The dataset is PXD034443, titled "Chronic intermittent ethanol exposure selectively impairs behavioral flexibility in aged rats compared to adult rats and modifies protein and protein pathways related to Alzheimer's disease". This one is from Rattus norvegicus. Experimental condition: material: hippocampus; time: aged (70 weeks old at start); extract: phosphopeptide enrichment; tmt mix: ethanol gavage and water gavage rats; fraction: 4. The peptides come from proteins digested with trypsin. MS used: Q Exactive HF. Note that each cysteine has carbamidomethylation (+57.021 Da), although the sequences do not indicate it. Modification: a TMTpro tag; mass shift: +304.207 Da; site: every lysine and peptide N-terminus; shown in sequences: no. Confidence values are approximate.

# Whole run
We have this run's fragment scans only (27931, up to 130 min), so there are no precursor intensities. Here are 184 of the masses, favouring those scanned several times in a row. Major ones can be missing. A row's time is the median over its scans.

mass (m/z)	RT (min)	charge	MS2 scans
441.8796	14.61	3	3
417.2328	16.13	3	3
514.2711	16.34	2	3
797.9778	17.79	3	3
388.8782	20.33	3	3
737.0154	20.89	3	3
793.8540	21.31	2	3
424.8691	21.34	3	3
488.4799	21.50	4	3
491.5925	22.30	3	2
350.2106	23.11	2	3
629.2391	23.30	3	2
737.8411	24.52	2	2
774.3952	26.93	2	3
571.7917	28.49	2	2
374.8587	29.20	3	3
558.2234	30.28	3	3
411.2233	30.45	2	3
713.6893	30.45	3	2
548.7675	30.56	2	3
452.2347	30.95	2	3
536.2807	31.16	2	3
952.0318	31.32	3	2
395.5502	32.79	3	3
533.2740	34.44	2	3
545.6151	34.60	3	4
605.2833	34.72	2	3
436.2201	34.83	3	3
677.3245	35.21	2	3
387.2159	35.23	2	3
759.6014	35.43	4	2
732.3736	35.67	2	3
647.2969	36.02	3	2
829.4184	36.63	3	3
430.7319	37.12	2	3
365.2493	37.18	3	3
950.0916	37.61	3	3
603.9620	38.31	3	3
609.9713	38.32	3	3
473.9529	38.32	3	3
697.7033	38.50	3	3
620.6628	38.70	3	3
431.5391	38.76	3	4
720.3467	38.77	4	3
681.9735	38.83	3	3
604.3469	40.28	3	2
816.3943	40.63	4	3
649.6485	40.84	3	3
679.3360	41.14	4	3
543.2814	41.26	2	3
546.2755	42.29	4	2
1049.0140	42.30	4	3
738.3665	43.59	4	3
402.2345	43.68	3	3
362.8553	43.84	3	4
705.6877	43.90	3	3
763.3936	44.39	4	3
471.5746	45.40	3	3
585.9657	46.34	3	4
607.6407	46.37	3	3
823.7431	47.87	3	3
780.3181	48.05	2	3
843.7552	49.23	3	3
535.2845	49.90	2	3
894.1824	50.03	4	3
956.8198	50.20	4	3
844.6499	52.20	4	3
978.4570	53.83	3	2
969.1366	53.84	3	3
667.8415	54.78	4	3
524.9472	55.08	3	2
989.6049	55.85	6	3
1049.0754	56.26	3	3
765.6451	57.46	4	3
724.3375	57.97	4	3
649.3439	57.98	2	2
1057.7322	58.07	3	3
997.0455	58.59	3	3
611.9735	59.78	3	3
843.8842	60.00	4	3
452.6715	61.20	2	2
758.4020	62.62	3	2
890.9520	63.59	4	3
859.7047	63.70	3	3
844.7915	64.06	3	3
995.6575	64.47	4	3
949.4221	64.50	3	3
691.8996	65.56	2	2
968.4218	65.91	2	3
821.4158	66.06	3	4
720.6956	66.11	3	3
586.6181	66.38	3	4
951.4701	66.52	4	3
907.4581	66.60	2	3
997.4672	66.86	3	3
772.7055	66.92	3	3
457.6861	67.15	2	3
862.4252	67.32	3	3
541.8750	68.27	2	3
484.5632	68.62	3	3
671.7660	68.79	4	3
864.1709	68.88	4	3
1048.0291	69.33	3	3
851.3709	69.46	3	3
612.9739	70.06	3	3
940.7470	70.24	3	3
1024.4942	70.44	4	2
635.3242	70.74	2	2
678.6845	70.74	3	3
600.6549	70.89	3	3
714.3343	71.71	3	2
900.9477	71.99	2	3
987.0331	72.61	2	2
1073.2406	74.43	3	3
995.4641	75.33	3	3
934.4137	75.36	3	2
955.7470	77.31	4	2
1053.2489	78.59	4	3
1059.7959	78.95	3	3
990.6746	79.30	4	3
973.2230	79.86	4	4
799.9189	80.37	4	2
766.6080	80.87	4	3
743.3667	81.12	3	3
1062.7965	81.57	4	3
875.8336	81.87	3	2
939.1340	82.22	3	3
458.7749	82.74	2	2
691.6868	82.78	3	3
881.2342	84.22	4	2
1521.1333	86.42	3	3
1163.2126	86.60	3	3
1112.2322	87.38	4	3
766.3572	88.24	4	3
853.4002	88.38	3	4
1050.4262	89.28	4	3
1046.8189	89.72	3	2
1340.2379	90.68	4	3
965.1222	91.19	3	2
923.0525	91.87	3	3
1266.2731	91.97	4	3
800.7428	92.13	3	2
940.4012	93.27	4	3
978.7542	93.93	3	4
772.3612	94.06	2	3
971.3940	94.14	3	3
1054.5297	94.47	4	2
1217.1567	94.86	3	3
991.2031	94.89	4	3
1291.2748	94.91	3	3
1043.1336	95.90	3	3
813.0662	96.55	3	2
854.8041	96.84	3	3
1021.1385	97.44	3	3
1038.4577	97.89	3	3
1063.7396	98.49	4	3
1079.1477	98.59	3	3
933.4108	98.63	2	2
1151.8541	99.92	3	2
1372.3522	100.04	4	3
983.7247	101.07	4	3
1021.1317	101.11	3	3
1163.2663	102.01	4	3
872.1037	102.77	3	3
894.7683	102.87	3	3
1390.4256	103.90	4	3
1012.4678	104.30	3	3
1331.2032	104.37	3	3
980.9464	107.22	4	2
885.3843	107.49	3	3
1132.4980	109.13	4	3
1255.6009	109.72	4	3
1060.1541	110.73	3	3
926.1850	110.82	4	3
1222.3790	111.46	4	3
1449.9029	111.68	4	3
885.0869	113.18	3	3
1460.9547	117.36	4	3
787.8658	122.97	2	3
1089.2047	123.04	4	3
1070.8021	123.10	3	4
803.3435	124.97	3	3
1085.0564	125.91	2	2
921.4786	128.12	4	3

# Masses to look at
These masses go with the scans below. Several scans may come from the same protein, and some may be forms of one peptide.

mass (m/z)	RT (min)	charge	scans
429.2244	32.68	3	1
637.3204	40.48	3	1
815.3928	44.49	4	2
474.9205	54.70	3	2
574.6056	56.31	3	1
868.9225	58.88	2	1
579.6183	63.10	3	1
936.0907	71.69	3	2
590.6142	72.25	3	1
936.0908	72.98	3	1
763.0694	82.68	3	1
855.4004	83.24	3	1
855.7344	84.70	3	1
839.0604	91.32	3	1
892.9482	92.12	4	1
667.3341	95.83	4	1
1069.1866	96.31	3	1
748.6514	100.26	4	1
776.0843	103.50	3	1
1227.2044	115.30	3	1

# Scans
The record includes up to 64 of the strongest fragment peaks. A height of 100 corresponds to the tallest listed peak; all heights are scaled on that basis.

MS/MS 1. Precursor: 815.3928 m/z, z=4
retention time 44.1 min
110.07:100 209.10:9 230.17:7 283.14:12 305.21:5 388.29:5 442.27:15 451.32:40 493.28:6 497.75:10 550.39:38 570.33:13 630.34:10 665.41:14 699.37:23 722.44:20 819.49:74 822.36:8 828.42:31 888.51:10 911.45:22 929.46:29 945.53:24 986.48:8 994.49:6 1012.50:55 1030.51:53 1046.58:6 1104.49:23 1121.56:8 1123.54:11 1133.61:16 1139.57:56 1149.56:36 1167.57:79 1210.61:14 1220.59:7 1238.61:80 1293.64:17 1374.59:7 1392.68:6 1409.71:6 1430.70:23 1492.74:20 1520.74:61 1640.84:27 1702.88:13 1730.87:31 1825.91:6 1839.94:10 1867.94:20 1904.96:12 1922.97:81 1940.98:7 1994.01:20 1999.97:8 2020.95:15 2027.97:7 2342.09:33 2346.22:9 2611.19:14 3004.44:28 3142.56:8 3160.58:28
Proposed peptide: HQEETTHAPGQPLHCSTGS(+79.97)PGDVK - 0.99
Protein: Enhancer trap locus 4 (Etl4, A0A8I6GEH8)
Fragment assignments:
- H immonium, 110.07
- internal HA, 209.10
- internal PGQ, 283.14
- intact tag, 305.21
- b(1)+, 442.27
- y(1)+, 451.32
- internal PGQPL, 493.28
- y(2)+, 550.39
- b(2)+, 570.33
- internal PGQPLH, 630.34
- y(3)+, 665.41
- b(3)+, 699.37
- y(4)+, 722.44
- y(5)+, 819.49
- b(4)+, 828.42
- y(6)-H3PO4+, 888.51
- b(5)-H2O+, 911.45
- b(5)+, 929.46
- y(7)-H3PO4+, 945.53
- y(6)+, 986.48
- b(6)-H2O+, 1012.50
- b(6)+, 1030.51
- y(8)-H3PO4+, 1046.58
- y(9)-H3PO4+, 1133.61
- a(7)+, 1139.57
- b(7)-H2O+, 1149.56
- b(7)+, 1167.57
- a(8)+, 1210.61
- b(8)-H2O+, 1220.59
- b(8)+, 1238.61
- y(10)-H3PO4+, 1293.64
- y(10)-NH3+, 1374.59
- b(10)+, 1392.68
- y(11)-H3PO4+, 1430.70
- a(11)+, 1492.74
- b(11)+, 1520.74
- y(13)-H3PO4+, 1640.84
- a(13)+, 1702.88
- b(13)+, 1730.87
- y(15)-H3PO4+, 1825.91
- a(14)+, 1839.94
- b(14)+, 1867.94
- y(16)-H3PO4+, 1922.97
- y(17)-H3PO4+, 1994.01
- a(15)+, 1999.97
- y(16)+, 2020.95
- b(15)+, 2027.97
- b(19)-H3PO4+, 2342.09
- b(22)-H3PO4+, 2611.19

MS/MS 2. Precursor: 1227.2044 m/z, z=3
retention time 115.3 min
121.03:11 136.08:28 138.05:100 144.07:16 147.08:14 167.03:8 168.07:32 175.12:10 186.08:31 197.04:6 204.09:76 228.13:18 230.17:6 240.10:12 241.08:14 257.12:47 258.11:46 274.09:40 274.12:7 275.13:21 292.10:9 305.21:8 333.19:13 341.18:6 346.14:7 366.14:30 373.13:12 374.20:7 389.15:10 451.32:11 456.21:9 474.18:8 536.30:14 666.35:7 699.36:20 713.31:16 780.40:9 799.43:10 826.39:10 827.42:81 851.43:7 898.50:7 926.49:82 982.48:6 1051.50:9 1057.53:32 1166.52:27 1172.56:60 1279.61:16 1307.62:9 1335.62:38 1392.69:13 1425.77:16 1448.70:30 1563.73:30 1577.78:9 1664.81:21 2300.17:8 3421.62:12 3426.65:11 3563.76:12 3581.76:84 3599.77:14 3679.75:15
Proposed peptide: GSSYQVMDYLDYS(+79.97)TNEENPAATDEQIVQQ - 0.30; or GSSYQVMDYLDYSTNEENPAAT(+79.97)DEQIVQQ - 0.30; or GSSYQVMDYLDYST(+79.97)NEENPAATDEQIVQQ - 0.15; or GSSYQVMDYLDY(+79.97)STNEENPAATDEQIVQQ - 0.10
Same sequence; the site is what is uncertain.
Protein: Signal peptide peptidase-like 2A (Sppl2a, A0A0G2JYA3)
Fragment assignments (first sequence):
- Y immonium, 136.08
- y(1)+, 147.08
- y(2)-H2O+, 257.12
- y(2)-NH3+, 258.11
- y(2)+, 275.13
- intact tag, 305.21
- internal PAAT, 341.18
- internal VMD, 346.14
- internal NEE, 373.13
- y(3)+, 374.20
- internal PAATD, 456.21
- internal TNEE, 474.18
- b(3)+, 536.30
- b(4)+, 699.36
- a(5)+, 799.43
- b(5)+, 827.42
- a(6)+, 898.50
- b(6)+, 926.49
- b(7)+, 1057.53
- b(8)+, 1172.56
- a(9)+, 1307.62
- b(9)+, 1335.62
- b(10)+, 1448.70
- b(11)+, 1563.73

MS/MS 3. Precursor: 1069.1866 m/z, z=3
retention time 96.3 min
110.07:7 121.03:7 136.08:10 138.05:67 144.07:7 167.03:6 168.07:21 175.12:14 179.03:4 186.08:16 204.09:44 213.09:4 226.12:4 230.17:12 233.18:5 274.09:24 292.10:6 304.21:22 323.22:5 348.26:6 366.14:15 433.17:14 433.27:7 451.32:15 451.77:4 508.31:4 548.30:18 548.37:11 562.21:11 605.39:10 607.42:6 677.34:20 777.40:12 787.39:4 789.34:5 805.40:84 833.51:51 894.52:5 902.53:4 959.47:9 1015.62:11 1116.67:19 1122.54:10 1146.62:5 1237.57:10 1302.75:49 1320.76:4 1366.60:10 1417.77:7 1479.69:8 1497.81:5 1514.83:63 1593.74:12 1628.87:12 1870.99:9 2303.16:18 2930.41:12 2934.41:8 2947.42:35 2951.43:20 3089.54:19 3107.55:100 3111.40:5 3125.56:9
Proposed peptide: QDEQPGYDELNPDWTLS(+79.97)PEKR - 0.99
Protein: NBAS subunit of NRZ tethering complex (Nbas, F1M0U5)
Fragment assignments:
- Y immonium, 136.08
- y(1)+, 175.12
- internal PD, 213.09
- internal QP, 226.12
- y(2)++, 304.21
- internal PGYD, 433.17
- b(1)+, 433.27
- y(5)-H3PO4++, 451.77
- y(6)-H3PO4++, 508.31
- b(2)+, 548.30
- internal PGYDE, 562.21
- y(2)+, 607.42
- b(3)+, 677.34
- a(4)+, 777.40
- b(4)-H2O+, 787.39
- b(4)+, 805.40
- y(4)+, 833.51
- y(5)-H3PO4+, 902.53
- b(6)+, 959.47
- y(6)-H3PO4+, 1015.62
- y(7)-H3PO4+, 1116.67
- b(7)+, 1122.54
- b(8)+, 1237.57
- y(8)-H3PO4+, 1302.75
- b(9)+, 1366.60
- y(9)-H3PO4+, 1417.77
- b(10)+, 1479.69
- y(10)-H3PO4+, 1514.83
- b(11)+, 1593.74
- y(11)-H3PO4+, 1628.87
- y(13)-H3PO4+, 1870.99
- y(17)-H3PO4+, 2303.16

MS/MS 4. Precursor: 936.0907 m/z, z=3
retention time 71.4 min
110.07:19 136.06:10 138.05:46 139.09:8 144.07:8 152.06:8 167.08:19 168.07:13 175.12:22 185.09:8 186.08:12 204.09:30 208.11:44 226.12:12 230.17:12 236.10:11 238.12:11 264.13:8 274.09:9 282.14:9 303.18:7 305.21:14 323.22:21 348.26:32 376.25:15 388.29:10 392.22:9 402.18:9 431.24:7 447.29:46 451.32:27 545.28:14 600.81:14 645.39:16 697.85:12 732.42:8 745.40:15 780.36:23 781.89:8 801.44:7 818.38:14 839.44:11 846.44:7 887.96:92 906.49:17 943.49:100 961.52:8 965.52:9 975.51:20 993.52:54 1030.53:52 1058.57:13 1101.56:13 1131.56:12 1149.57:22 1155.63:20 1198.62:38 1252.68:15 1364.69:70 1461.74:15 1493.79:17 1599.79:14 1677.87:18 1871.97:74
Proposed peptide: AAPTSSSSSS(+79.97)PPS(+79.97)PASPTSLNQGAR - 0.95; or AAPTSSSSS(+79.97)SPPS(+79.97)PASPTSLNQGAR - 0.05
Same sequence; the site is what is uncertain.
Protein: Enhancer trap locus 4 (Etl4, A0A8I6GEH8)
Fragment assignments (first sequence):
- internal SP-H2O, 167.08
- y(1)+, 175.12
- internal SP, 185.09
- y(3)+, 303.18
- intact tag, 305.21
- a(1)+, 348.26
- b(1)+, 376.25
- y(4)+, 431.24
- b(2)+, 447.29
- y(5)+, 545.28
- b(4)+, 645.39
- b(5)+, 732.42
- y(7)+, 745.40
- y(15)++, 780.36
- b(6)-H2O+, 801.44
- y(8)+, 846.44
- b(7)+, 906.49
- y(9)+, 943.49
- a(8)+, 965.52
- b(8)-H2O+, 975.51
- b(8)+, 993.52
- y(10)+, 1030.53
- y(11)+, 1101.56
- b(10)-H3PO4+, 1149.57
- y(12)+, 1198.62
- y(14)-H3PO4+, 1364.69
- y(15)-H3PO4+, 1461.74

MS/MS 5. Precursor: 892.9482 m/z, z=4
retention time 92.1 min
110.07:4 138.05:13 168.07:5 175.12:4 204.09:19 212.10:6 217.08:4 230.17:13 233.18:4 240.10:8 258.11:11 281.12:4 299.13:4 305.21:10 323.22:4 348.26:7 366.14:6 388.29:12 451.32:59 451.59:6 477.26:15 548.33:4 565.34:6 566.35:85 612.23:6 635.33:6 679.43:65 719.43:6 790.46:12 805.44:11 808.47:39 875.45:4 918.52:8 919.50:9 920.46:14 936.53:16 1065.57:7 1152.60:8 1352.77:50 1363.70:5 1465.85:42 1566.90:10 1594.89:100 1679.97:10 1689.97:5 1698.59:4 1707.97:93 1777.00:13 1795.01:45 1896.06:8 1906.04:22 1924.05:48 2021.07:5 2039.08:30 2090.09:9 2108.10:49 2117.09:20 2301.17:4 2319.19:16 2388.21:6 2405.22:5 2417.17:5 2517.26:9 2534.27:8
Proposed peptide: GDGTAVDKLELSEDS(+79.97)PNSEQELDK - 0.98
Protein: Enhancer trap locus 4 (Etl4, A0A8I6GEH8)
Fragment assignments:
- internal PN, 212.10
- internal SE, 217.08
- internal EQ-H2O, 240.10
- internal EQ, 258.11
- internal PNS-H2O, 281.12
- internal PNS, 299.13
- intact tag, 305.21
- y(1)+, 451.32
- b(2)+, 477.26
- y(2)-H2O+, 548.33
- y(2)+, 566.35
- b(4)+, 635.33
- y(3)+, 679.43
- y(4)-H2O+, 790.46
- b(6)+, 805.44
- y(4)+, 808.47
- y(5)-H2O+, 918.52
- y(5)-NH3+, 919.50
- b(7)+, 920.46
- y(5)+, 936.53
- y(6)+, 1065.57
- y(7)+, 1152.60
- b(8)+, 1352.77
- y(9)+, 1363.70
- b(9)+, 1465.85
- a(10)+, 1566.90
- b(10)+, 1594.89
- a(11)+, 1679.97
- b(11)-H2O+, 1689.97
- b(11)+, 1707.97
- b(12)-H2O+, 1777.00
- b(12)+, 1795.01
- a(13)+, 1896.06
- b(13)-H2O+, 1906.04
- b(13)+, 1924.05
- b(14)-H2O+, 2021.07
- b(14)+, 2039.08
- b(15)-H3PO4+, 2108.10
- b(17)-H3PO4+, 2319.19
- b(17)+, 2417.17

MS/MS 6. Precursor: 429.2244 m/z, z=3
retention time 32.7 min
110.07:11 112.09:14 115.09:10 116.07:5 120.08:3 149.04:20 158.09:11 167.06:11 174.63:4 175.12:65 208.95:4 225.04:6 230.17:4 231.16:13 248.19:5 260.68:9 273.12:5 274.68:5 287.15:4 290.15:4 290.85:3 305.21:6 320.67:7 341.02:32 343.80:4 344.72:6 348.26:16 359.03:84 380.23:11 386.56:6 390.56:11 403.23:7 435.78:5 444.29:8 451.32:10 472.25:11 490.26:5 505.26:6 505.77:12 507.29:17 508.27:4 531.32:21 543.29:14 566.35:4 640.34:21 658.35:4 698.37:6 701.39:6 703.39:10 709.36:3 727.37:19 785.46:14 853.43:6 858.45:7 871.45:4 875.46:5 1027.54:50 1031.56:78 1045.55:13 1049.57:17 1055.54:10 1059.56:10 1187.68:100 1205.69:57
Proposed peptide: RSPAS(+79.97)IDR - 0.98
Protein: Signal-induced proliferation-associated 1-like protein 1 (Sipa1l1, O35412)
Fragment assignments:
- R-NH3 immonium, 112.09
- y(1)-NH3+, 158.09
- y(1)+, 175.12
- b(1)++, 231.16
- y(2)-NH3+, 273.12
- b(2)++, 274.68
- y(2)+, 290.15
- intact tag, 305.21
- y(6)-H3PO4++, 320.67
- y(3)+, 403.23
- y(4)-H3PO4+, 472.25
- b(7)-H3PO4++, 507.29
- b(2)-NH3+, 531.32
- y(5)-H3PO4+, 543.29
- y(6)-H3PO4+, 640.34
- y(7)-H3PO4+, 727.37
- b(5)-H3PO4+, 785.46

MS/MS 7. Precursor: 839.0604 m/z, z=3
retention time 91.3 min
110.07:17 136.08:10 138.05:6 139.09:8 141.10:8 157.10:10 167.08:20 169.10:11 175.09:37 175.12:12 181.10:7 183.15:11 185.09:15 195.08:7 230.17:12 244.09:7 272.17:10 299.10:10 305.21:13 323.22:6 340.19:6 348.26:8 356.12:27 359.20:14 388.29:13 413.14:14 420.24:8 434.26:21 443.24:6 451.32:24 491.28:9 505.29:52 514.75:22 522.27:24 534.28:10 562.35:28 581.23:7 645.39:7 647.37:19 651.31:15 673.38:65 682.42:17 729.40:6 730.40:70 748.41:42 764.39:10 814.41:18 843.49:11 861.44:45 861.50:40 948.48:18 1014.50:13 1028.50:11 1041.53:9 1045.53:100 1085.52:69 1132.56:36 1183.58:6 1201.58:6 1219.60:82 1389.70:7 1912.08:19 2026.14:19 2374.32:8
Proposed peptide: EAPAGGS(+79.97)GDGLSSPSPLEYSPR - 0.99
Protein: Ciliary rootlet coiled-coil, rootletin (Crocc, A0A8I5ZM97)
Fragment assignments:
- Y immonium, 136.08
- internal AP-CO, 141.10
- internal SP-CO, 157.10
- internal SP-H2O, 167.08
- internal AP, 169.10
- y(1)+, 175.12
- internal SP, 185.09
- y(2)+, 272.17
- intact tag, 305.21
- internal PLE, 340.19
- y(3)+, 359.20
- b(1)+, 434.26
- b(2)+, 505.29
- y(9)-NH3++, 514.75
- y(4)+, 522.27
- a(4)+, 645.39
- y(5)+, 651.31
- b(4)+, 673.38
- b(5)+, 730.40
- y(6)+, 764.39
- y(7)+, 861.44
- y(8)+, 948.48
- b(9)-H3PO4+, 1028.50
- y(9)+, 1045.53
- b(10)-H3PO4+, 1085.52
- y(10)+, 1132.56
- y(11)-H2O+, 1201.58
- y(11)+, 1219.60
- y(13)+, 1389.70

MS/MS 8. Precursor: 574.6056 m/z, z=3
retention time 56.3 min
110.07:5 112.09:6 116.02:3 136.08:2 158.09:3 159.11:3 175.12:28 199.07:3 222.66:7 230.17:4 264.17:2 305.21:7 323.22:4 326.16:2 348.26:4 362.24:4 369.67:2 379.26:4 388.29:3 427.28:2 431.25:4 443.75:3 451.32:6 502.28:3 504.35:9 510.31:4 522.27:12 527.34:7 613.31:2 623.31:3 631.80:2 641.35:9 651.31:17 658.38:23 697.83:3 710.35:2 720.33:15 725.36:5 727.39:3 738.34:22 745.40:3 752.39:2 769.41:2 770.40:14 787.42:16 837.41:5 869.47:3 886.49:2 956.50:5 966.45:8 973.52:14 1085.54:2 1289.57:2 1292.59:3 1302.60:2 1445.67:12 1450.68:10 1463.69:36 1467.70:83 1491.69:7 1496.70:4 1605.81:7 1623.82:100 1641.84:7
Proposed peptide: GCESVEMT(+79.97)LRR - 0.99
Protein: Signal-induced proliferation-associated 1-like protein 1 (Sipa1l1, O35412)
Fragment assignments:
- R-NH3 immonium, 112.09
- y(1)-NH3+, 158.09
- y(1)+, 175.12
- y(3)++, 222.66
- y(4)-H3PO4++, 264.17
- intact tag, 305.21
- b(1)+, 362.24
- y(5)-H2O++, 369.67
- y(3)-NH3+, 427.28
- y(7)-H3PO4++, 443.75
- b(2)+, 522.27
- y(4)-H3PO4+, 527.34
- a(3)+, 623.31
- y(10)-H3PO4++, 631.80
- b(3)+, 651.31
- y(5)-H3PO4+, 658.38
- a(4)+, 710.35
- b(4)-H2O+, 720.33
- b(10)-H3PO4++, 725.36
- b(4)+, 738.34
- y(6)-H3PO4+, 787.42
- b(5)+, 837.41
- y(7)-H3PO4+, 886.49
- b(6)+, 966.45
- y(8)-H3PO4+, 973.52

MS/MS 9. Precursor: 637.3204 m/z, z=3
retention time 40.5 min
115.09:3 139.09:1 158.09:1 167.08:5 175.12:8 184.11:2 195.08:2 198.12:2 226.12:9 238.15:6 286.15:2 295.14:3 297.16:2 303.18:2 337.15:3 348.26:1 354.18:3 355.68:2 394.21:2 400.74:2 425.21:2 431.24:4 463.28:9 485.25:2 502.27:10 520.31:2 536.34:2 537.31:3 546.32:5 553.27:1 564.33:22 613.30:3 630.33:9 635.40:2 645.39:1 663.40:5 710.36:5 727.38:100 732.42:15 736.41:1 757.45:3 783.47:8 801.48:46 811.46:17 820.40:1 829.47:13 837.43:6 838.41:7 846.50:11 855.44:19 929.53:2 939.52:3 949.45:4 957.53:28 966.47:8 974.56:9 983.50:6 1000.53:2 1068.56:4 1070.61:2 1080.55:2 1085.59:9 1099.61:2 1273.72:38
Proposed peptide: SATVS(+79.97)PQQPQAQQR - 0.99
Protein: Sorbin and SH3 domain containing 1 (Sorbs1, A0A8I6ABE1)
Fragment assignments:
- y(1)-NH3+, 158.09
- y(1)+, 175.12
- internal PQ-CO, 198.12
- internal PQ, 226.12
- y(2)-NH3+, 286.15
- internal PQA, 297.16
- y(2)+, 303.18
- internal PQQ, 354.18
- y(6)-NH3++, 355.68
- internal QPQA, 425.21
- y(3)+, 431.24
- b(2)+, 463.28
- y(4)-NH3+, 485.25
- y(4)+, 502.27
- a(3)+, 536.34
- b(3)-H2O+, 546.32
- internal PQAQQ, 553.27
- b(3)+, 564.33
- y(5)-NH3+, 613.30
- y(5)+, 630.33
- a(4)+, 635.40
- b(4)-H2O+, 645.39
- b(4)+, 663.40
- y(6)-NH3+, 710.36
- y(6)+, 727.38
- b(5)-H3PO4+, 732.42
- b(6)-H3PO4+, 829.47
- y(7)-NH3+, 838.41
- y(7)+, 855.44
- b(7)-H3PO4+, 957.53
- y(8)-NH3+, 966.47
- y(8)+, 983.50
- y(9)+, 1080.55
- b(8)-H3PO4+, 1085.59

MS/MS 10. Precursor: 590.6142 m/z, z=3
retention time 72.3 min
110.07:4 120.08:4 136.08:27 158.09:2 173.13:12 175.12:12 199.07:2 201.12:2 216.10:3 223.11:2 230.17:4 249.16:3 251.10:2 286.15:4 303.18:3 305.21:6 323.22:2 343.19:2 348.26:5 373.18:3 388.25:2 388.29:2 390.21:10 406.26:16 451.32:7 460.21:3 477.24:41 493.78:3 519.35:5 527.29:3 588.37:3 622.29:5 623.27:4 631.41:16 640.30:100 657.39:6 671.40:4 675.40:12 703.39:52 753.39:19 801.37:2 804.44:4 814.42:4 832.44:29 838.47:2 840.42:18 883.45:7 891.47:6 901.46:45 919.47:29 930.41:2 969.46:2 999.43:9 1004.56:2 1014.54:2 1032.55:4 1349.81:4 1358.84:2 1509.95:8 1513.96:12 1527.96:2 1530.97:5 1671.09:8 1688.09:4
Proposed peptide: TLS(+79.97)DESIYSSQR - 0.99
Protein: Signal-induced proliferation-associated 1-like protein 1 (Sipa1l1, O35412)
Fragment assignments:
- Y immonium, 136.08
- y(1)-NH3+, 158.09
- internal SI-CO, 173.13
- y(1)+, 175.12
- internal SI, 201.12
- internal SQ, 216.10
- internal YS-CO, 223.11
- internal YS, 251.10
- y(2)-NH3+, 286.15
- y(2)+, 303.18
- intact tag, 305.21
- y(3)-NH3+, 373.18
- y(3)+, 390.21
- b(1)+, 406.26
- y(4)-NH3+, 460.21
- y(4)+, 477.24
- b(2)+, 519.35
- b(3)-H3PO4+, 588.37
- y(5)-H2O+, 622.29
- y(5)-NH3+, 623.27
- y(5)+, 640.30
- b(4)-H3PO4+, 703.39
- y(6)+, 753.39
- b(4)+, 801.37
- b(5)-H3PO4+, 832.44
- y(7)+, 840.42
- b(6)-H3PO4+, 919.47
- b(5)+, 930.41
- y(8)+, 969.46
- b(6)-H2O+, 999.43
- b(7)-H3PO4+, 1032.55

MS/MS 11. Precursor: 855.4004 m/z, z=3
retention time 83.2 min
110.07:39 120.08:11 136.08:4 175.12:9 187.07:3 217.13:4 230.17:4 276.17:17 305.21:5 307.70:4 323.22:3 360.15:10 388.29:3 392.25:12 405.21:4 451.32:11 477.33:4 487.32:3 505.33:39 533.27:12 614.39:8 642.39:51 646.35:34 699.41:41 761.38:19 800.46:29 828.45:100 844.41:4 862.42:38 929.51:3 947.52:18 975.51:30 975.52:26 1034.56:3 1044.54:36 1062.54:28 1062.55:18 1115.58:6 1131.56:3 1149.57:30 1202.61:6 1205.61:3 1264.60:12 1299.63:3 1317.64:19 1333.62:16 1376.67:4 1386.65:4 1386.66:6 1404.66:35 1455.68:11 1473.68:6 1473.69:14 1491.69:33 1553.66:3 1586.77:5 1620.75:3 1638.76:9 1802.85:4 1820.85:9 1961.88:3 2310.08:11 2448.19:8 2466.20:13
Proposed peptide: SLHGEFSAS(+79.97)DSSLTDIQETR - 0.95
Protein: a variant or close relative of Signal-induced proliferation-associated 1-like protein 1 (Sipa1l1, O35412)
Fragment assignments:
- H immonium, 110.07
- F immonium, 120.08
- y(1)+, 175.12
- internal GE, 187.07
- y(2)+, 276.17
- intact tag, 305.21
- b(1)+, 392.25
- y(3)+, 405.21
- a(2)+, 477.33
- b(2)-H2O+, 487.32
- b(2)+, 505.33
- y(4)+, 533.27
- a(3)+, 614.39
- b(3)+, 642.39
- y(5)+, 646.35
- b(4)+, 699.41
- y(6)+, 761.38
- a(5)+, 800.46
- b(5)+, 828.45
- y(7)-H2O+, 844.41
- y(7)+, 862.42
- a(6)+, 947.52
- y(8)+, 975.51
- b(6)+, 975.52
- a(7)+, 1034.56
- b(7)-H2O+, 1044.54
- y(9)+, 1062.54
- b(7)+, 1062.55
- b(8)-H2O+, 1115.58
- y(10)-H2O+, 1131.56
- y(10)+, 1149.57
- b(9)-H3PO4+, 1202.61
- y(11)+, 1264.60
- b(10)-H3PO4+, 1317.64
- y(12)-H3PO4+, 1333.62
- b(11)-H3PO4+, 1404.66
- b(12)-H3PO4+, 1491.69
- y(15)-H3PO4+, 1638.76
- b(15)-H3PO4+, 1820.85
- y(18)-H3PO4+, 1961.88

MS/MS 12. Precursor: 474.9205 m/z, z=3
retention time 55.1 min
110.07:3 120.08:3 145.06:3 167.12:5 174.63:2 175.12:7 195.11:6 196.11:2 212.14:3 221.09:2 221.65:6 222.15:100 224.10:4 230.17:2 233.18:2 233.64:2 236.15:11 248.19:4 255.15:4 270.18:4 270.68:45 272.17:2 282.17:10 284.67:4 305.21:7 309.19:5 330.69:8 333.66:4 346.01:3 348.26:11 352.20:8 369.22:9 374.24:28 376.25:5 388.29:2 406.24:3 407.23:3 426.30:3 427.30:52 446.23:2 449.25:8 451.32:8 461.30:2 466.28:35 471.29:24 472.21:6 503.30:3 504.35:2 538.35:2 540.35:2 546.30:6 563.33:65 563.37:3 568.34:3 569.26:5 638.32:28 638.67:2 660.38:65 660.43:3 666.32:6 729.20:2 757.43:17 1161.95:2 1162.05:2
Proposed peptide: S(+79.97)PPPPPPPPR - 0.99
Protein: Enhancer trap locus 4 (Etl4, A0A8I6GEH8)
Fragment assignments:
- internal PP-CO, 167.12
- y(1)+, 175.12
- internal PP, 195.11
- y(4)++, 233.64
- y(2)-NH3+, 255.15
- y(2)+, 272.17
- y(5)++, 282.17
- intact tag, 305.21
- y(6)++, 330.69
- y(3)-NH3+, 352.20
- y(3)+, 369.22
- y(4)-NH3+, 449.25
- y(4)+, 466.28
- b(2)-H3PO4+, 471.29
- b(1)+, 472.21
- y(5)-NH3+, 546.30
- y(5)+, 563.33
- b(3)-H3PO4+, 568.34
- b(2)+, 569.26
- a(3)+, 638.32
- y(6)+, 660.38
- b(3)+, 666.32
- y(7)+, 757.43

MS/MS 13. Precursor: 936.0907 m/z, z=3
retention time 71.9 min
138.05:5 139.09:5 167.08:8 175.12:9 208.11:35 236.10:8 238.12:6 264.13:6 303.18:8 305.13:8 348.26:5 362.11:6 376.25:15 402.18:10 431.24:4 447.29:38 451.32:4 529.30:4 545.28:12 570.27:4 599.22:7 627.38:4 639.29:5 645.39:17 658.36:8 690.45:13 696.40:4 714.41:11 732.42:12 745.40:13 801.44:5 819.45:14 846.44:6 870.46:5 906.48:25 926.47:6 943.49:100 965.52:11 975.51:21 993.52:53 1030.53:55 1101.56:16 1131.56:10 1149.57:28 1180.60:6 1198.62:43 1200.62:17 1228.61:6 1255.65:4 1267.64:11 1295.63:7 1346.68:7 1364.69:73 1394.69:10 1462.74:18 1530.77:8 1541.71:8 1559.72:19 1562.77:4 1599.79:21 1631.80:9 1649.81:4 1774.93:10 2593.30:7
Same precursor as scan 4 and at about the same time. Shared peaks include scan 4's y(4)+, y(5)+, y(7)+, y(8)+, y(9)+, y(10)+, y(11)+ and y(12)+.
Proposed peptide: AAPTSSSSSS(+79.97)PPS(+79.97)PASPTSLNQGAR - 0.95
Protein: Enhancer trap locus 4 (Etl4, A0A8I6GEH8)
Fragment assignments:
- y(1)+, 175.12
- y(3)+, 303.18
- a(1)+, 348.26
- internal S(+79.97)PP, 362.11
- b(1)+, 376.25
- y(4)+, 431.24
- b(2)+, 447.29
- y(5)+, 545.28
- b(4)-H2O+, 627.38
- b(4)+, 645.39
- y(6)+, 658.36
- b(5)-H2O+, 714.41
- b(5)+, 732.42
- y(7)+, 745.40
- b(6)-H2O+, 801.44
- b(6)+, 819.45
- y(8)+, 846.44
- b(7)+, 906.48
- y(9)-NH3+, 926.47
- y(9)+, 943.49
- a(8)+, 965.52
- b(8)-H2O+, 975.51
- b(8)+, 993.52
- y(10)+, 1030.53
- y(11)+, 1101.56
- b(10)-H3PO4+, 1149.57
- y(12)-H2O+, 1180.60
- y(12)+, 1198.62
- y(13)-H3PO4+, 1267.64
- y(14)-H3PO4+, 1364.69
- y(15)-H2O+, 1541.71
- y(15)+, 1559.72

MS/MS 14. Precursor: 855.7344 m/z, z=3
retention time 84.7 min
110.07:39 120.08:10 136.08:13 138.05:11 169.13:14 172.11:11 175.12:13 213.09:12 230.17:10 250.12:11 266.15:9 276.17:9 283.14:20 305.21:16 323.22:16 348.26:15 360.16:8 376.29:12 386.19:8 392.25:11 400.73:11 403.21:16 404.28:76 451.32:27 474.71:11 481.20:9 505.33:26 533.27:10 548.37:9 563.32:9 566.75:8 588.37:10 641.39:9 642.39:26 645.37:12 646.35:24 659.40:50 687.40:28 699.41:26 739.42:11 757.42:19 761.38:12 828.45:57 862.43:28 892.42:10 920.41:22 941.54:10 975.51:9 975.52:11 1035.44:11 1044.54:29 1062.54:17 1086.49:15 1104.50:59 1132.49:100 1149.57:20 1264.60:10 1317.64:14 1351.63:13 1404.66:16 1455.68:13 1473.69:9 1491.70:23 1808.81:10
Proposed peptide: SLHGEFS(+79.97)ASDSSLTDIQETR with an M+1 precursor - 0.98
Protein: a variant or close relative of Signal-induced proliferation-associated 1-like protein 1 (Sipa1l1, O35412)
Fragment assignments:
- H immonium, 110.07
- F immonium, 120.08
- y(1)+, 175.12
- y(2)+, 276.17
- intact tag, 305.21
- b(1)+, 392.25
- b(2)+, 505.33
- y(4)+, 533.27
- b(3)+, 642.39
- y(5)+, 646.35
- b(4)+, 699.41
- y(6)+, 761.38
- b(5)+, 828.45
- y(7)+, 862.43
- y(8)+, 975.51
- b(6)+, 975.52
- b(7)-H3PO4+, 1044.54
- y(9)+, 1062.54
- y(10)+, 1149.57
- y(11)+, 1264.60
- b(10)-H3PO4+, 1317.64
- y(12)+, 1351.63
- b(11)-H3PO4+, 1404.66
- b(12)-H3PO4+, 1491.70

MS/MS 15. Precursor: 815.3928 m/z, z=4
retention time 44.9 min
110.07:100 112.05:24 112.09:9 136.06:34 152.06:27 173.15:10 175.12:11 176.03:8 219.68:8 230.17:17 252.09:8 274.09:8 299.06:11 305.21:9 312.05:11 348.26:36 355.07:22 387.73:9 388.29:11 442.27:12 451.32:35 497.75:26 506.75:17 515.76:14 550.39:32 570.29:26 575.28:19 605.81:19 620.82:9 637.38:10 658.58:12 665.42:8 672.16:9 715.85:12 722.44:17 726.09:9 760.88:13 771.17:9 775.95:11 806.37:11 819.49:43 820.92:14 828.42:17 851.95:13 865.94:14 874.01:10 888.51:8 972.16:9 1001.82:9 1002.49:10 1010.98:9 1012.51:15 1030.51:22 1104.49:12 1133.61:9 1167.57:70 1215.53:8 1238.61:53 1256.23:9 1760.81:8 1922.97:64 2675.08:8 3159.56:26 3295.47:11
The same precursor as scan 1. Recurring here: scan 1's b(6)+, b(7)+, b(8)+, y(1)+, y(2)+, y(3)+, y(4)+ and y(5)+.
Proposed peptide: HQEETTHAPGQPLHCSTGS(+79.97)PGDVK - 0.85; or HQEETTHAPGQPLHCS(+79.97)TGSPGDVK - 0.10
Same sequence; the site is what is uncertain.
Protein: Enhancer trap locus 4 (Etl4, A0A8I6GEH8)
Fragment assignments (first sequence):
- H immonium, 110.07
- intact tag, 305.21
- b(1)+, 442.27
- y(1)+, 451.32
- b(6)-H2O++, 506.75
- b(6)++, 515.76
- y(2)+, 550.39
- b(7)-H2O++, 575.28
- y(3)+, 665.42
- y(11)-H3PO4++, 715.85
- y(4)+, 722.44
- b(11)++, 760.88
- y(5)+, 819.49
- y(13)-H3PO4++, 820.92
- b(4)+, 828.42
- b(13)++, 865.94
- y(6)-H3PO4+, 888.51
- y(16)++, 1010.98
- b(6)-H2O+, 1012.51
- b(6)+, 1030.51
- y(9)-H3PO4+, 1133.61
- b(7)+, 1167.57
- b(8)+, 1238.61
- y(16)-H3PO4+, 1922.97

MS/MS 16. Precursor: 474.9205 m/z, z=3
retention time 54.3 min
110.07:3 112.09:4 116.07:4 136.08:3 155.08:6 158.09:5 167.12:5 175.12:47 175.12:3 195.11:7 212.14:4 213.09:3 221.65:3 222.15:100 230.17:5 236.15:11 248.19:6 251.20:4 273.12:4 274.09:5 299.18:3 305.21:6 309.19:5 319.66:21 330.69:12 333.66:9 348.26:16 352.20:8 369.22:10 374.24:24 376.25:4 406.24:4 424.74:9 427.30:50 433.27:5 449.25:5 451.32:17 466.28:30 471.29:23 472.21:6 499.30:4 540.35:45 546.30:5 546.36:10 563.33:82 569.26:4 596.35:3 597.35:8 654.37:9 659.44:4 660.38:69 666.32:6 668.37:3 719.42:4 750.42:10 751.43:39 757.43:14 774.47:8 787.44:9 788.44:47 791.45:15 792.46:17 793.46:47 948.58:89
Same precursor as scan 12. Recurring here: that scan's b(3)+, y(1)+, y(3)+, y(4)+, y(5)+, y(6)+, y(6)++ and y(7)+.
Proposed peptide: S(+79.97)PPPPPPPPR - 0.99
Protein: Enhancer trap locus 4 (Etl4, A0A8I6GEH8)
Fragment assignments:
- R-NH3 immonium, 112.09
- y(1)-NH3+, 158.09
- y(1)+, 175.12
- intact tag, 305.21
- y(6)++, 330.69
- y(3)-NH3+, 352.20
- y(3)+, 369.22
- y(4)-NH3+, 449.25
- y(4)+, 466.28
- b(2)-H3PO4+, 471.29
- b(1)+, 472.21
- y(5)-NH3+, 546.30
- y(5)+, 563.33
- b(2)+, 569.26
- y(6)+, 660.38
- b(3)+, 666.32
- y(7)+, 757.43

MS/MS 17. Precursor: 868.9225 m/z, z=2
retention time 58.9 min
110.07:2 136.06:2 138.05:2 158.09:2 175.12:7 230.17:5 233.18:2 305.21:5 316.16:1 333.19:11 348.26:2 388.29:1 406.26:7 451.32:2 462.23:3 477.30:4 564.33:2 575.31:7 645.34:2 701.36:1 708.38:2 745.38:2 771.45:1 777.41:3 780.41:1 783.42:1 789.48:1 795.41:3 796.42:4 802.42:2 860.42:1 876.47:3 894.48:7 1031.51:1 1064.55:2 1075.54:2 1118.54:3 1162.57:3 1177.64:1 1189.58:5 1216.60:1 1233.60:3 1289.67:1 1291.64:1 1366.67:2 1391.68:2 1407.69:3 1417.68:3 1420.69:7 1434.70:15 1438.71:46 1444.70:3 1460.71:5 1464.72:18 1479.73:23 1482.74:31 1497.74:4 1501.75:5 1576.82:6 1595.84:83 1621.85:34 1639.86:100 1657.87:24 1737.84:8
Proposed peptide: TASGSSVTS(+79.97)LEGTR - 0.75; or TASGSSVT(+79.97)SLEGTR - 0.25
Same sequence; the site is what is uncertain.
Protein: Protein NDRG1 (Ndrg1, Q6JE36)
Fragment assignments (first sequence):
- y(1)-NH3+, 158.09
- y(1)+, 175.12
- intact tag, 305.21
- y(3)-NH3+, 316.16
- y(3)+, 333.19
- b(1)+, 406.26
- y(4)+, 462.23
- b(2)+, 477.30
- b(3)+, 564.33
- y(5)+, 575.31
- b(5)+, 708.38
- y(7)-H3PO4+, 745.38
- b(6)-H2O+, 777.41
- b(6)+, 795.41
- p-NH3++, 860.42
- b(7)-H2O+, 876.47
- b(7)+, 894.48
- b(9)-H3PO4+, 1064.55
- y(11)-H3PO4+, 1075.54
- y(12)-H3PO4+, 1162.57
- b(10)-H3PO4+, 1177.64
- y(13)-H3PO4+, 1233.60

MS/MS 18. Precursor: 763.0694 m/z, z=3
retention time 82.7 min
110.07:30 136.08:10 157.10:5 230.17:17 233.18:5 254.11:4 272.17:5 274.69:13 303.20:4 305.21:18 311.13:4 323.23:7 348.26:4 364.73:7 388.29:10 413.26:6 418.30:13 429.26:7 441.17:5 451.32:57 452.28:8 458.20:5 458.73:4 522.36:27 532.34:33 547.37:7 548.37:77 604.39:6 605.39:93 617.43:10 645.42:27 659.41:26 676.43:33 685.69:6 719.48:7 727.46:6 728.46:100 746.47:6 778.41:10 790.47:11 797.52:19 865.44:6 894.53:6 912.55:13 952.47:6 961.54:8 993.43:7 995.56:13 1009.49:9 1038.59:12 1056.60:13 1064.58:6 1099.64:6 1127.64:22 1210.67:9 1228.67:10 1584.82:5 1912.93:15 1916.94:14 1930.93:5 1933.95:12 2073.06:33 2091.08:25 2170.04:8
Proposed peptide: LNIT(+79.97)PSSGATGNNAGPK - 0.90; or LNITPS(+79.97)SGATGNNAGPK - 0.05
Same sequence; the site is what is uncertain.
Protein: Protein NDRG1 (Ndrg1, Q6JE36)
Fragment assignments (first sequence):
- y(2)++, 274.69
- y(3)++, 303.20
- intact tag, 305.21
- b(1)+, 418.30
- y(1)+, 451.32
- b(2)+, 532.34
- y(2)+, 548.37
- y(3)+, 605.39
- a(3)+, 617.43
- b(3)+, 645.42
- y(4)+, 676.43
- b(4)-H3PO4+, 728.46
- y(5)+, 790.47
- b(6)-H3PO4+, 912.55
- y(7)+, 961.54
- b(8)-H3PO4+, 1056.60
- b(9)-H3PO4+, 1127.64
- b(10)-H3PO4+, 1228.67
- b(14)-H3PO4+, 1584.82

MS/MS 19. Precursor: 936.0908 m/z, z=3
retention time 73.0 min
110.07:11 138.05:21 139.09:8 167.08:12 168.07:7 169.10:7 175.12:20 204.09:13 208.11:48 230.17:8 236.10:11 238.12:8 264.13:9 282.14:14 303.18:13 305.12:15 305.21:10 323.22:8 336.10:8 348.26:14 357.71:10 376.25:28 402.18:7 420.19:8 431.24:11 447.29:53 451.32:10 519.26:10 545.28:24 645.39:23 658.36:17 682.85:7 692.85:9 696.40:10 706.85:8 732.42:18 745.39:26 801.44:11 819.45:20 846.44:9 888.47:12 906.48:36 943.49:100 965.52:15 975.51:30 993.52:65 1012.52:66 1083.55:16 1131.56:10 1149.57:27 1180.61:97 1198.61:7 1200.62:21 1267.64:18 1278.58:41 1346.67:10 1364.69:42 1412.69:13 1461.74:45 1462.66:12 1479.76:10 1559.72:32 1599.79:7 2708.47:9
Same precursor as scan 4, but 2 min later. A modification may sit on another residue here, which would move the fragments between the two sites. Shared peaks include that scan's b(8)+, y(1)+, y(3)+, y(4)+, y(5)+, y(7)+, y(8)+ and y(9)+.
Proposed peptide: AAPTSSSSSS(+79.97)PPSPAS(+79.97)PTSLNQGAR - 0.90; or AAPTSSSSS(+79.97)SPPSPAS(+79.97)PTSLNQGAR - 0.05
Same sequence; the site is what is uncertain.
Protein: Enhancer trap locus 4 (Etl4, A0A8I6GEH8)
Fragment assignments (first sequence):
- internal AP, 169.10
- y(1)+, 175.12
- internal PPS-H2O, 264.13
- internal PPS, 282.14
- y(3)+, 303.18
- intact tag, 305.21
- internal PAS(+79.97), 336.10
- a(1)+, 348.26
- b(1)+, 376.25
- y(4)+, 431.24
- b(2)+, 447.29
- y(5)+, 545.28
- b(4)+, 645.39
- y(6)+, 658.36
- y(14)-H3PO4++, 682.85
- b(5)+, 732.42
- y(7)+, 745.39
- b(6)-H2O+, 801.44
- b(6)+, 819.45
- y(8)+, 846.44
- b(7)-H2O+, 888.47
- b(7)+, 906.48
- y(9)+, 943.49
- a(8)+, 965.52
- b(8)-H2O+, 975.51
- b(8)+, 993.52
- y(10)-H3PO4+, 1012.52
- y(11)-H3PO4+, 1083.55
- b(10)-H3PO4+, 1149.57
- y(12)-H3PO4+, 1180.61
- y(13)-H3PO4+, 1267.64
- y(12)+, 1278.58
- y(14)-H3PO4+, 1364.69
- y(15)-H3PO4+, 1461.74
- y(14)+, 1462.66
- y(15)+, 1559.72

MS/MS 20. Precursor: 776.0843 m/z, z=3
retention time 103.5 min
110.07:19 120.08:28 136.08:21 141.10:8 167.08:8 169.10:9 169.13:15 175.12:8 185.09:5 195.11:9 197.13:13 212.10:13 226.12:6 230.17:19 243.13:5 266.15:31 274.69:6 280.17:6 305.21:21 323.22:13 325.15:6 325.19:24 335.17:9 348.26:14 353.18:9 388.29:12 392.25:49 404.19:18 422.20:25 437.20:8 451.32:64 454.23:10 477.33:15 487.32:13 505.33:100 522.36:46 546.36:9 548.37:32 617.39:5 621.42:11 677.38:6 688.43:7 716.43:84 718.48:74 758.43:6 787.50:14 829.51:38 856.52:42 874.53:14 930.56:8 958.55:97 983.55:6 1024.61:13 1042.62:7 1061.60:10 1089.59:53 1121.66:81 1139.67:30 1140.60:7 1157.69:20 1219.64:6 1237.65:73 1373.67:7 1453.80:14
Proposed peptide: SIPNLEMPPASS(+79.97)PVAK - 0.95
Protein: a variant or close relative of Enhancer trap locus 4 (Etl4, A0A8I6GEH8)
Fragment assignments:
- internal PA-CO, 141.10
- internal PA, 169.10
- internal PV-CO, 169.13
- internal PP, 195.11
- internal PV, 197.13
- internal PN, 212.10
- internal LE, 243.13
- internal PPA, 266.15
- intact tag, 305.21
- internal IPN, 325.19
- internal PPAS, 353.18
- b(1)+, 392.25
- y(1)+, 451.32
- internal PNLE, 454.23
- a(2)+, 477.33
- b(2)-H2O+, 487.32
- b(2)+, 505.33
- y(2)+, 522.36
- y(3)+, 621.42
- a(4)+, 688.43
- b(4)+, 716.43
- y(4)+, 718.48
- y(5)-H3PO4+, 787.50
- b(5)+, 829.51
- y(6)-H3PO4+, 874.53
- a(6)+, 930.56
- b(6)+, 958.55
- y(8)-H3PO4+, 1042.62
- a(7)+, 1061.60
- b(7)+, 1089.59
- y(9)-H3PO4+, 1139.67
- y(8)+, 1140.60
- y(9)-H2O+, 1219.64
- y(9)+, 1237.65

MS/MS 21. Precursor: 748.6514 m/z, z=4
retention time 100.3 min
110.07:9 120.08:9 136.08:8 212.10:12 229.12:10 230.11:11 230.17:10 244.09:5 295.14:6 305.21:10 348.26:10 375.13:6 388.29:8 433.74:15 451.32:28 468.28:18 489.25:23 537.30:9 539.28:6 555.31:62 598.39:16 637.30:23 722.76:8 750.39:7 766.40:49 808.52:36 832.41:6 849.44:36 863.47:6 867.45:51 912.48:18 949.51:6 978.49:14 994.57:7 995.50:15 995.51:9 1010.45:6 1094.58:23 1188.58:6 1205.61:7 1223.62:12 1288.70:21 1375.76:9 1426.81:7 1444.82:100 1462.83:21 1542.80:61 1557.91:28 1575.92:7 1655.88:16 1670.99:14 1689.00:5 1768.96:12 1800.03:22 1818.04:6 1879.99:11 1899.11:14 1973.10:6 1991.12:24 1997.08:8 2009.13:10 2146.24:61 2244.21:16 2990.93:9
Proposed peptide: YSPNTQVEILPQGRES(+79.97)PIFK - 0.99
Protein: Macrophage-capping protein (Capg, Q6AYC4)
Fragment assignments:
- F immonium, 120.08
- Y immonium, 136.08
- internal PN, 212.10
- internal VE, 229.12
- internal TQ, 230.11
- intact tag, 305.21
- y(1)+, 451.32
- b(1)+, 468.28
- b(2)-H2O+, 537.30
- b(2)+, 555.31
- y(2)+, 598.39
- b(4)+, 766.40
- y(4)+, 808.52
- b(5)-H2O+, 849.44
- b(5)+, 867.45
- y(13)++, 949.51
- b(6)-NH3+, 978.49
- b(6)+, 995.51
- b(7)+, 1094.58
- b(8)-H2O+, 1205.61
- b(8)+, 1223.62
- y(10)-H3PO4+, 1444.82
- y(10)+, 1542.80
- y(11)-H3PO4+, 1557.91
- y(11)+, 1655.88
- y(12)-H3PO4+, 1670.99
- y(12)+, 1768.96
- y(13)-H3PO4+, 1800.03
- y(13)-H2O+, 1879.99
- y(14)-H3PO4+, 1899.11
- y(14)+, 1997.08

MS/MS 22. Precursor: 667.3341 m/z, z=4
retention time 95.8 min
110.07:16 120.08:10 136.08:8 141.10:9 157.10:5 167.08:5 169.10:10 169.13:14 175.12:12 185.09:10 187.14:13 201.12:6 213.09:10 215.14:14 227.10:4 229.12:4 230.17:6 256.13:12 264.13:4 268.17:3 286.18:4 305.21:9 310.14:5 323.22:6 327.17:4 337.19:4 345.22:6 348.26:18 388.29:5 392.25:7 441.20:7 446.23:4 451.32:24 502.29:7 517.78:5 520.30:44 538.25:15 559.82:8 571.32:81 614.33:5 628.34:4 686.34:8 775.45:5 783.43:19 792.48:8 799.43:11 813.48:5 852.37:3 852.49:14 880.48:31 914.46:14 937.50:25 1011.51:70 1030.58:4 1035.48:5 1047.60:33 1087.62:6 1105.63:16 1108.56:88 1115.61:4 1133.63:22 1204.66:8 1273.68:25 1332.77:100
Proposed peptide: SQPPS(+79.97)PGPVASPAPPDLDPEAVR with an M+1 precursor - 0.99
Protein: Ciliary rootlet coiled-coil, rootletin (Crocc, A0A8I5ZM97)
Fragment assignments:
- internal PA-CO, 141.10
- internal SP-CO, 157.10
- internal SP-H2O, 167.08
- internal PA, 169.10
- y(1)+, 175.12
- internal SP, 185.09
- internal DL-CO, 201.12
- internal PD, 213.09
- internal PE, 227.10
- internal DL, 229.12
- internal ASP, 256.13
- internal PVA, 268.17
- intact tag, 305.21
- internal PPD, 310.14
- internal ASPA, 327.17
- y(3)+, 345.22
- b(1)+, 392.25
- internal PDLD, 441.20
- b(2)-H2O+, 502.29
- b(2)+, 520.30
- internal PPDLD, 538.25
- y(5)+, 571.32
- y(6)+, 686.34
- b(5)-H3PO4+, 783.43
- y(7)+, 799.43
- b(6)-H3PO4+, 880.48
- y(8)+, 914.46
- b(7)-H3PO4+, 937.50
- y(9)+, 1011.51
- b(7)+, 1035.48
- y(10)+, 1108.56
- b(9)-H3PO4+, 1133.63
- b(10)-H3PO4+, 1204.66

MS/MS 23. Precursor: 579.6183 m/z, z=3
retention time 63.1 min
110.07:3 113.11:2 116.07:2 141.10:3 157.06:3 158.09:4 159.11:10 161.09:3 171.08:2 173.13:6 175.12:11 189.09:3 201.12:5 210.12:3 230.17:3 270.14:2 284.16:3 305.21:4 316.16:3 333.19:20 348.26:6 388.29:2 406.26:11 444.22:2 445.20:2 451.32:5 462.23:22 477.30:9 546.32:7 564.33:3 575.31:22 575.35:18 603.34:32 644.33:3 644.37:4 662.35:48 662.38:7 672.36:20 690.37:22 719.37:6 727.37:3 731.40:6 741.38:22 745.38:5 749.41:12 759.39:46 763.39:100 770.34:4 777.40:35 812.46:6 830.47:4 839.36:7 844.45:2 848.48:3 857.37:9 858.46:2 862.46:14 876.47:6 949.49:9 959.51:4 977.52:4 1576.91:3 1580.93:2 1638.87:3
Proposed peptide: TAS(+79.97)GSSVTSLEGTR - 0.65; or TASGS(+79.97)SVTSLEGTR - 0.35
Same sequence; the site is what is uncertain.
Protein: Protein NDRG1 (Ndrg1, Q6JE36)
Fragment assignments (first sequence):
- y(1)-NH3+, 158.09
- internal TS-CO, 161.09
- internal TS-H2O, 171.08
- internal VT-CO, 173.13
- y(1)+, 175.12
- internal TS, 189.09
- internal VT, 201.12
- intact tag, 305.21
- y(3)-NH3+, 316.16
- y(3)+, 333.19
- b(1)+, 406.26
- y(4)-H2O+, 444.22
- y(4)-NH3+, 445.20
- y(4)+, 462.23
- b(2)+, 477.30
- b(3)-H3PO4+, 546.32
- y(5)+, 575.31
- b(4)-H3PO4+, 603.34
- y(6)-H2O+, 644.33
- y(6)+, 662.35
- b(5)-H3PO4+, 690.37
- y(7)-H2O+, 745.38
- y(7)+, 763.39
- b(5)-H2O+, 770.34
- b(6)-H3PO4+, 777.40
- y(8)-H2O+, 844.45
- b(6)-H2O+, 857.37
- y(8)+, 862.46
- b(7)-H3PO4+, 876.47
- y(9)+, 949.49
- b(8)-H3PO4+, 977.52

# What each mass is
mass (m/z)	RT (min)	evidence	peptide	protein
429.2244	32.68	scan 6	RSPAS(+79.97)IDR	Sipa1l1
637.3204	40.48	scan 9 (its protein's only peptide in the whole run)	SATVS(+79.97)PQQPQAQQR	Sorbs1 (rests on one peptide)
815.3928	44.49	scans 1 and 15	HQEETTHAPGQPLHCSTGS(+79.97)PGDVK	Etl4
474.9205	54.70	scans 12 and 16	S(+79.97)PPPPPPPPR	Etl4
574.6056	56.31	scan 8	GCESVEMT(+79.97)LRR	Sipa1l1
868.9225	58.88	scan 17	TASGSSVTS(+79.97)LEGTR (site uncertain)	Ndrg1
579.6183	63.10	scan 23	TAS(+79.97)GSSVTSLEGTR (site uncertain)	Ndrg1
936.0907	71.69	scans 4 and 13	AAPTSSSSSS(+79.97)PPS(+79.97)PASPTSLNQGAR	Etl4
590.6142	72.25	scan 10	TLS(+79.97)DESIYSSQR	Sipa1l1
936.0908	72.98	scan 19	AAPTSSSSSS(+79.97)PPSPAS(+79.97)PTSLNQGAR (site uncertain)	Etl4
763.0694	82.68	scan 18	LNIT(+79.97)PSSGATGNNAGPK (site uncertain)	Ndrg1
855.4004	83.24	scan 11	SLHGEFSAS(+79.97)DSSLTDIQETR	a variant or close relative of Sipa1l1
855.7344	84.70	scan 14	SLHGEFS(+79.97)ASDSSLTDIQETR with an M+1 precursor	a variant or close relative of Sipa1l1
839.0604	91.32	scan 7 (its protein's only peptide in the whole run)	EAPAGGS(+79.97)GDGLSSPSPLEYSPR	Crocc (rests on one peptide)
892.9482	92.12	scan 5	GDGTAVDKLELSEDS(+79.97)PNSEQELDK	Etl4
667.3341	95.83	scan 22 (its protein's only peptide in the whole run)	SQPPS(+79.97)PGPVASPAPPDLDPEAVR with an M+1 precursor	Crocc (rests on one peptide)
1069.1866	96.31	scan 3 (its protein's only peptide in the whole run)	QDEQPGYDELNPDWTLS(+79.97)PEKR	Nbas (rests on one peptide)
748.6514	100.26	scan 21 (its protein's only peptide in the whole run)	YSPNTQVEILPQGRES(+79.97)PIFK	Capg (rests on one peptide)
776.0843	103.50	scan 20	SIPNLEMPPASS(+79.97)PVAK	a variant or close relative of Etl4
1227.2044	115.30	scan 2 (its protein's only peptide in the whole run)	GSSYQVMDYLDYS(+79.97)TNEENPAATDEQIVQQ (site uncertain)	Sppl2a (rests on one peptide)

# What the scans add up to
- Scans 1, 4, 5, 12, 13, 15, 16, 19 and 20: 5 peptides of Enhancer trap locus 4 (Etl4, A0A8I6GEH8) or of its close relatives.
- Scans 6, 8, 10, 11 and 14: 4 peptides of Signal-induced proliferation-associated 1-like protein 1 (Sipa1l1, O35412) or of its close relatives.
- Scans 7 and 22: 2 peptides of Ciliary rootlet coiled-coil, rootletin (Crocc, A0A8I5ZM97). These scans cover residues 1458-1502 of its 1986 residues.
- Scans 17, 18 and 23: 2 peptides of Protein NDRG1 (Ndrg1, Q6JE36). These scans cover residues 328-341 and 372-388 of its 394 residues.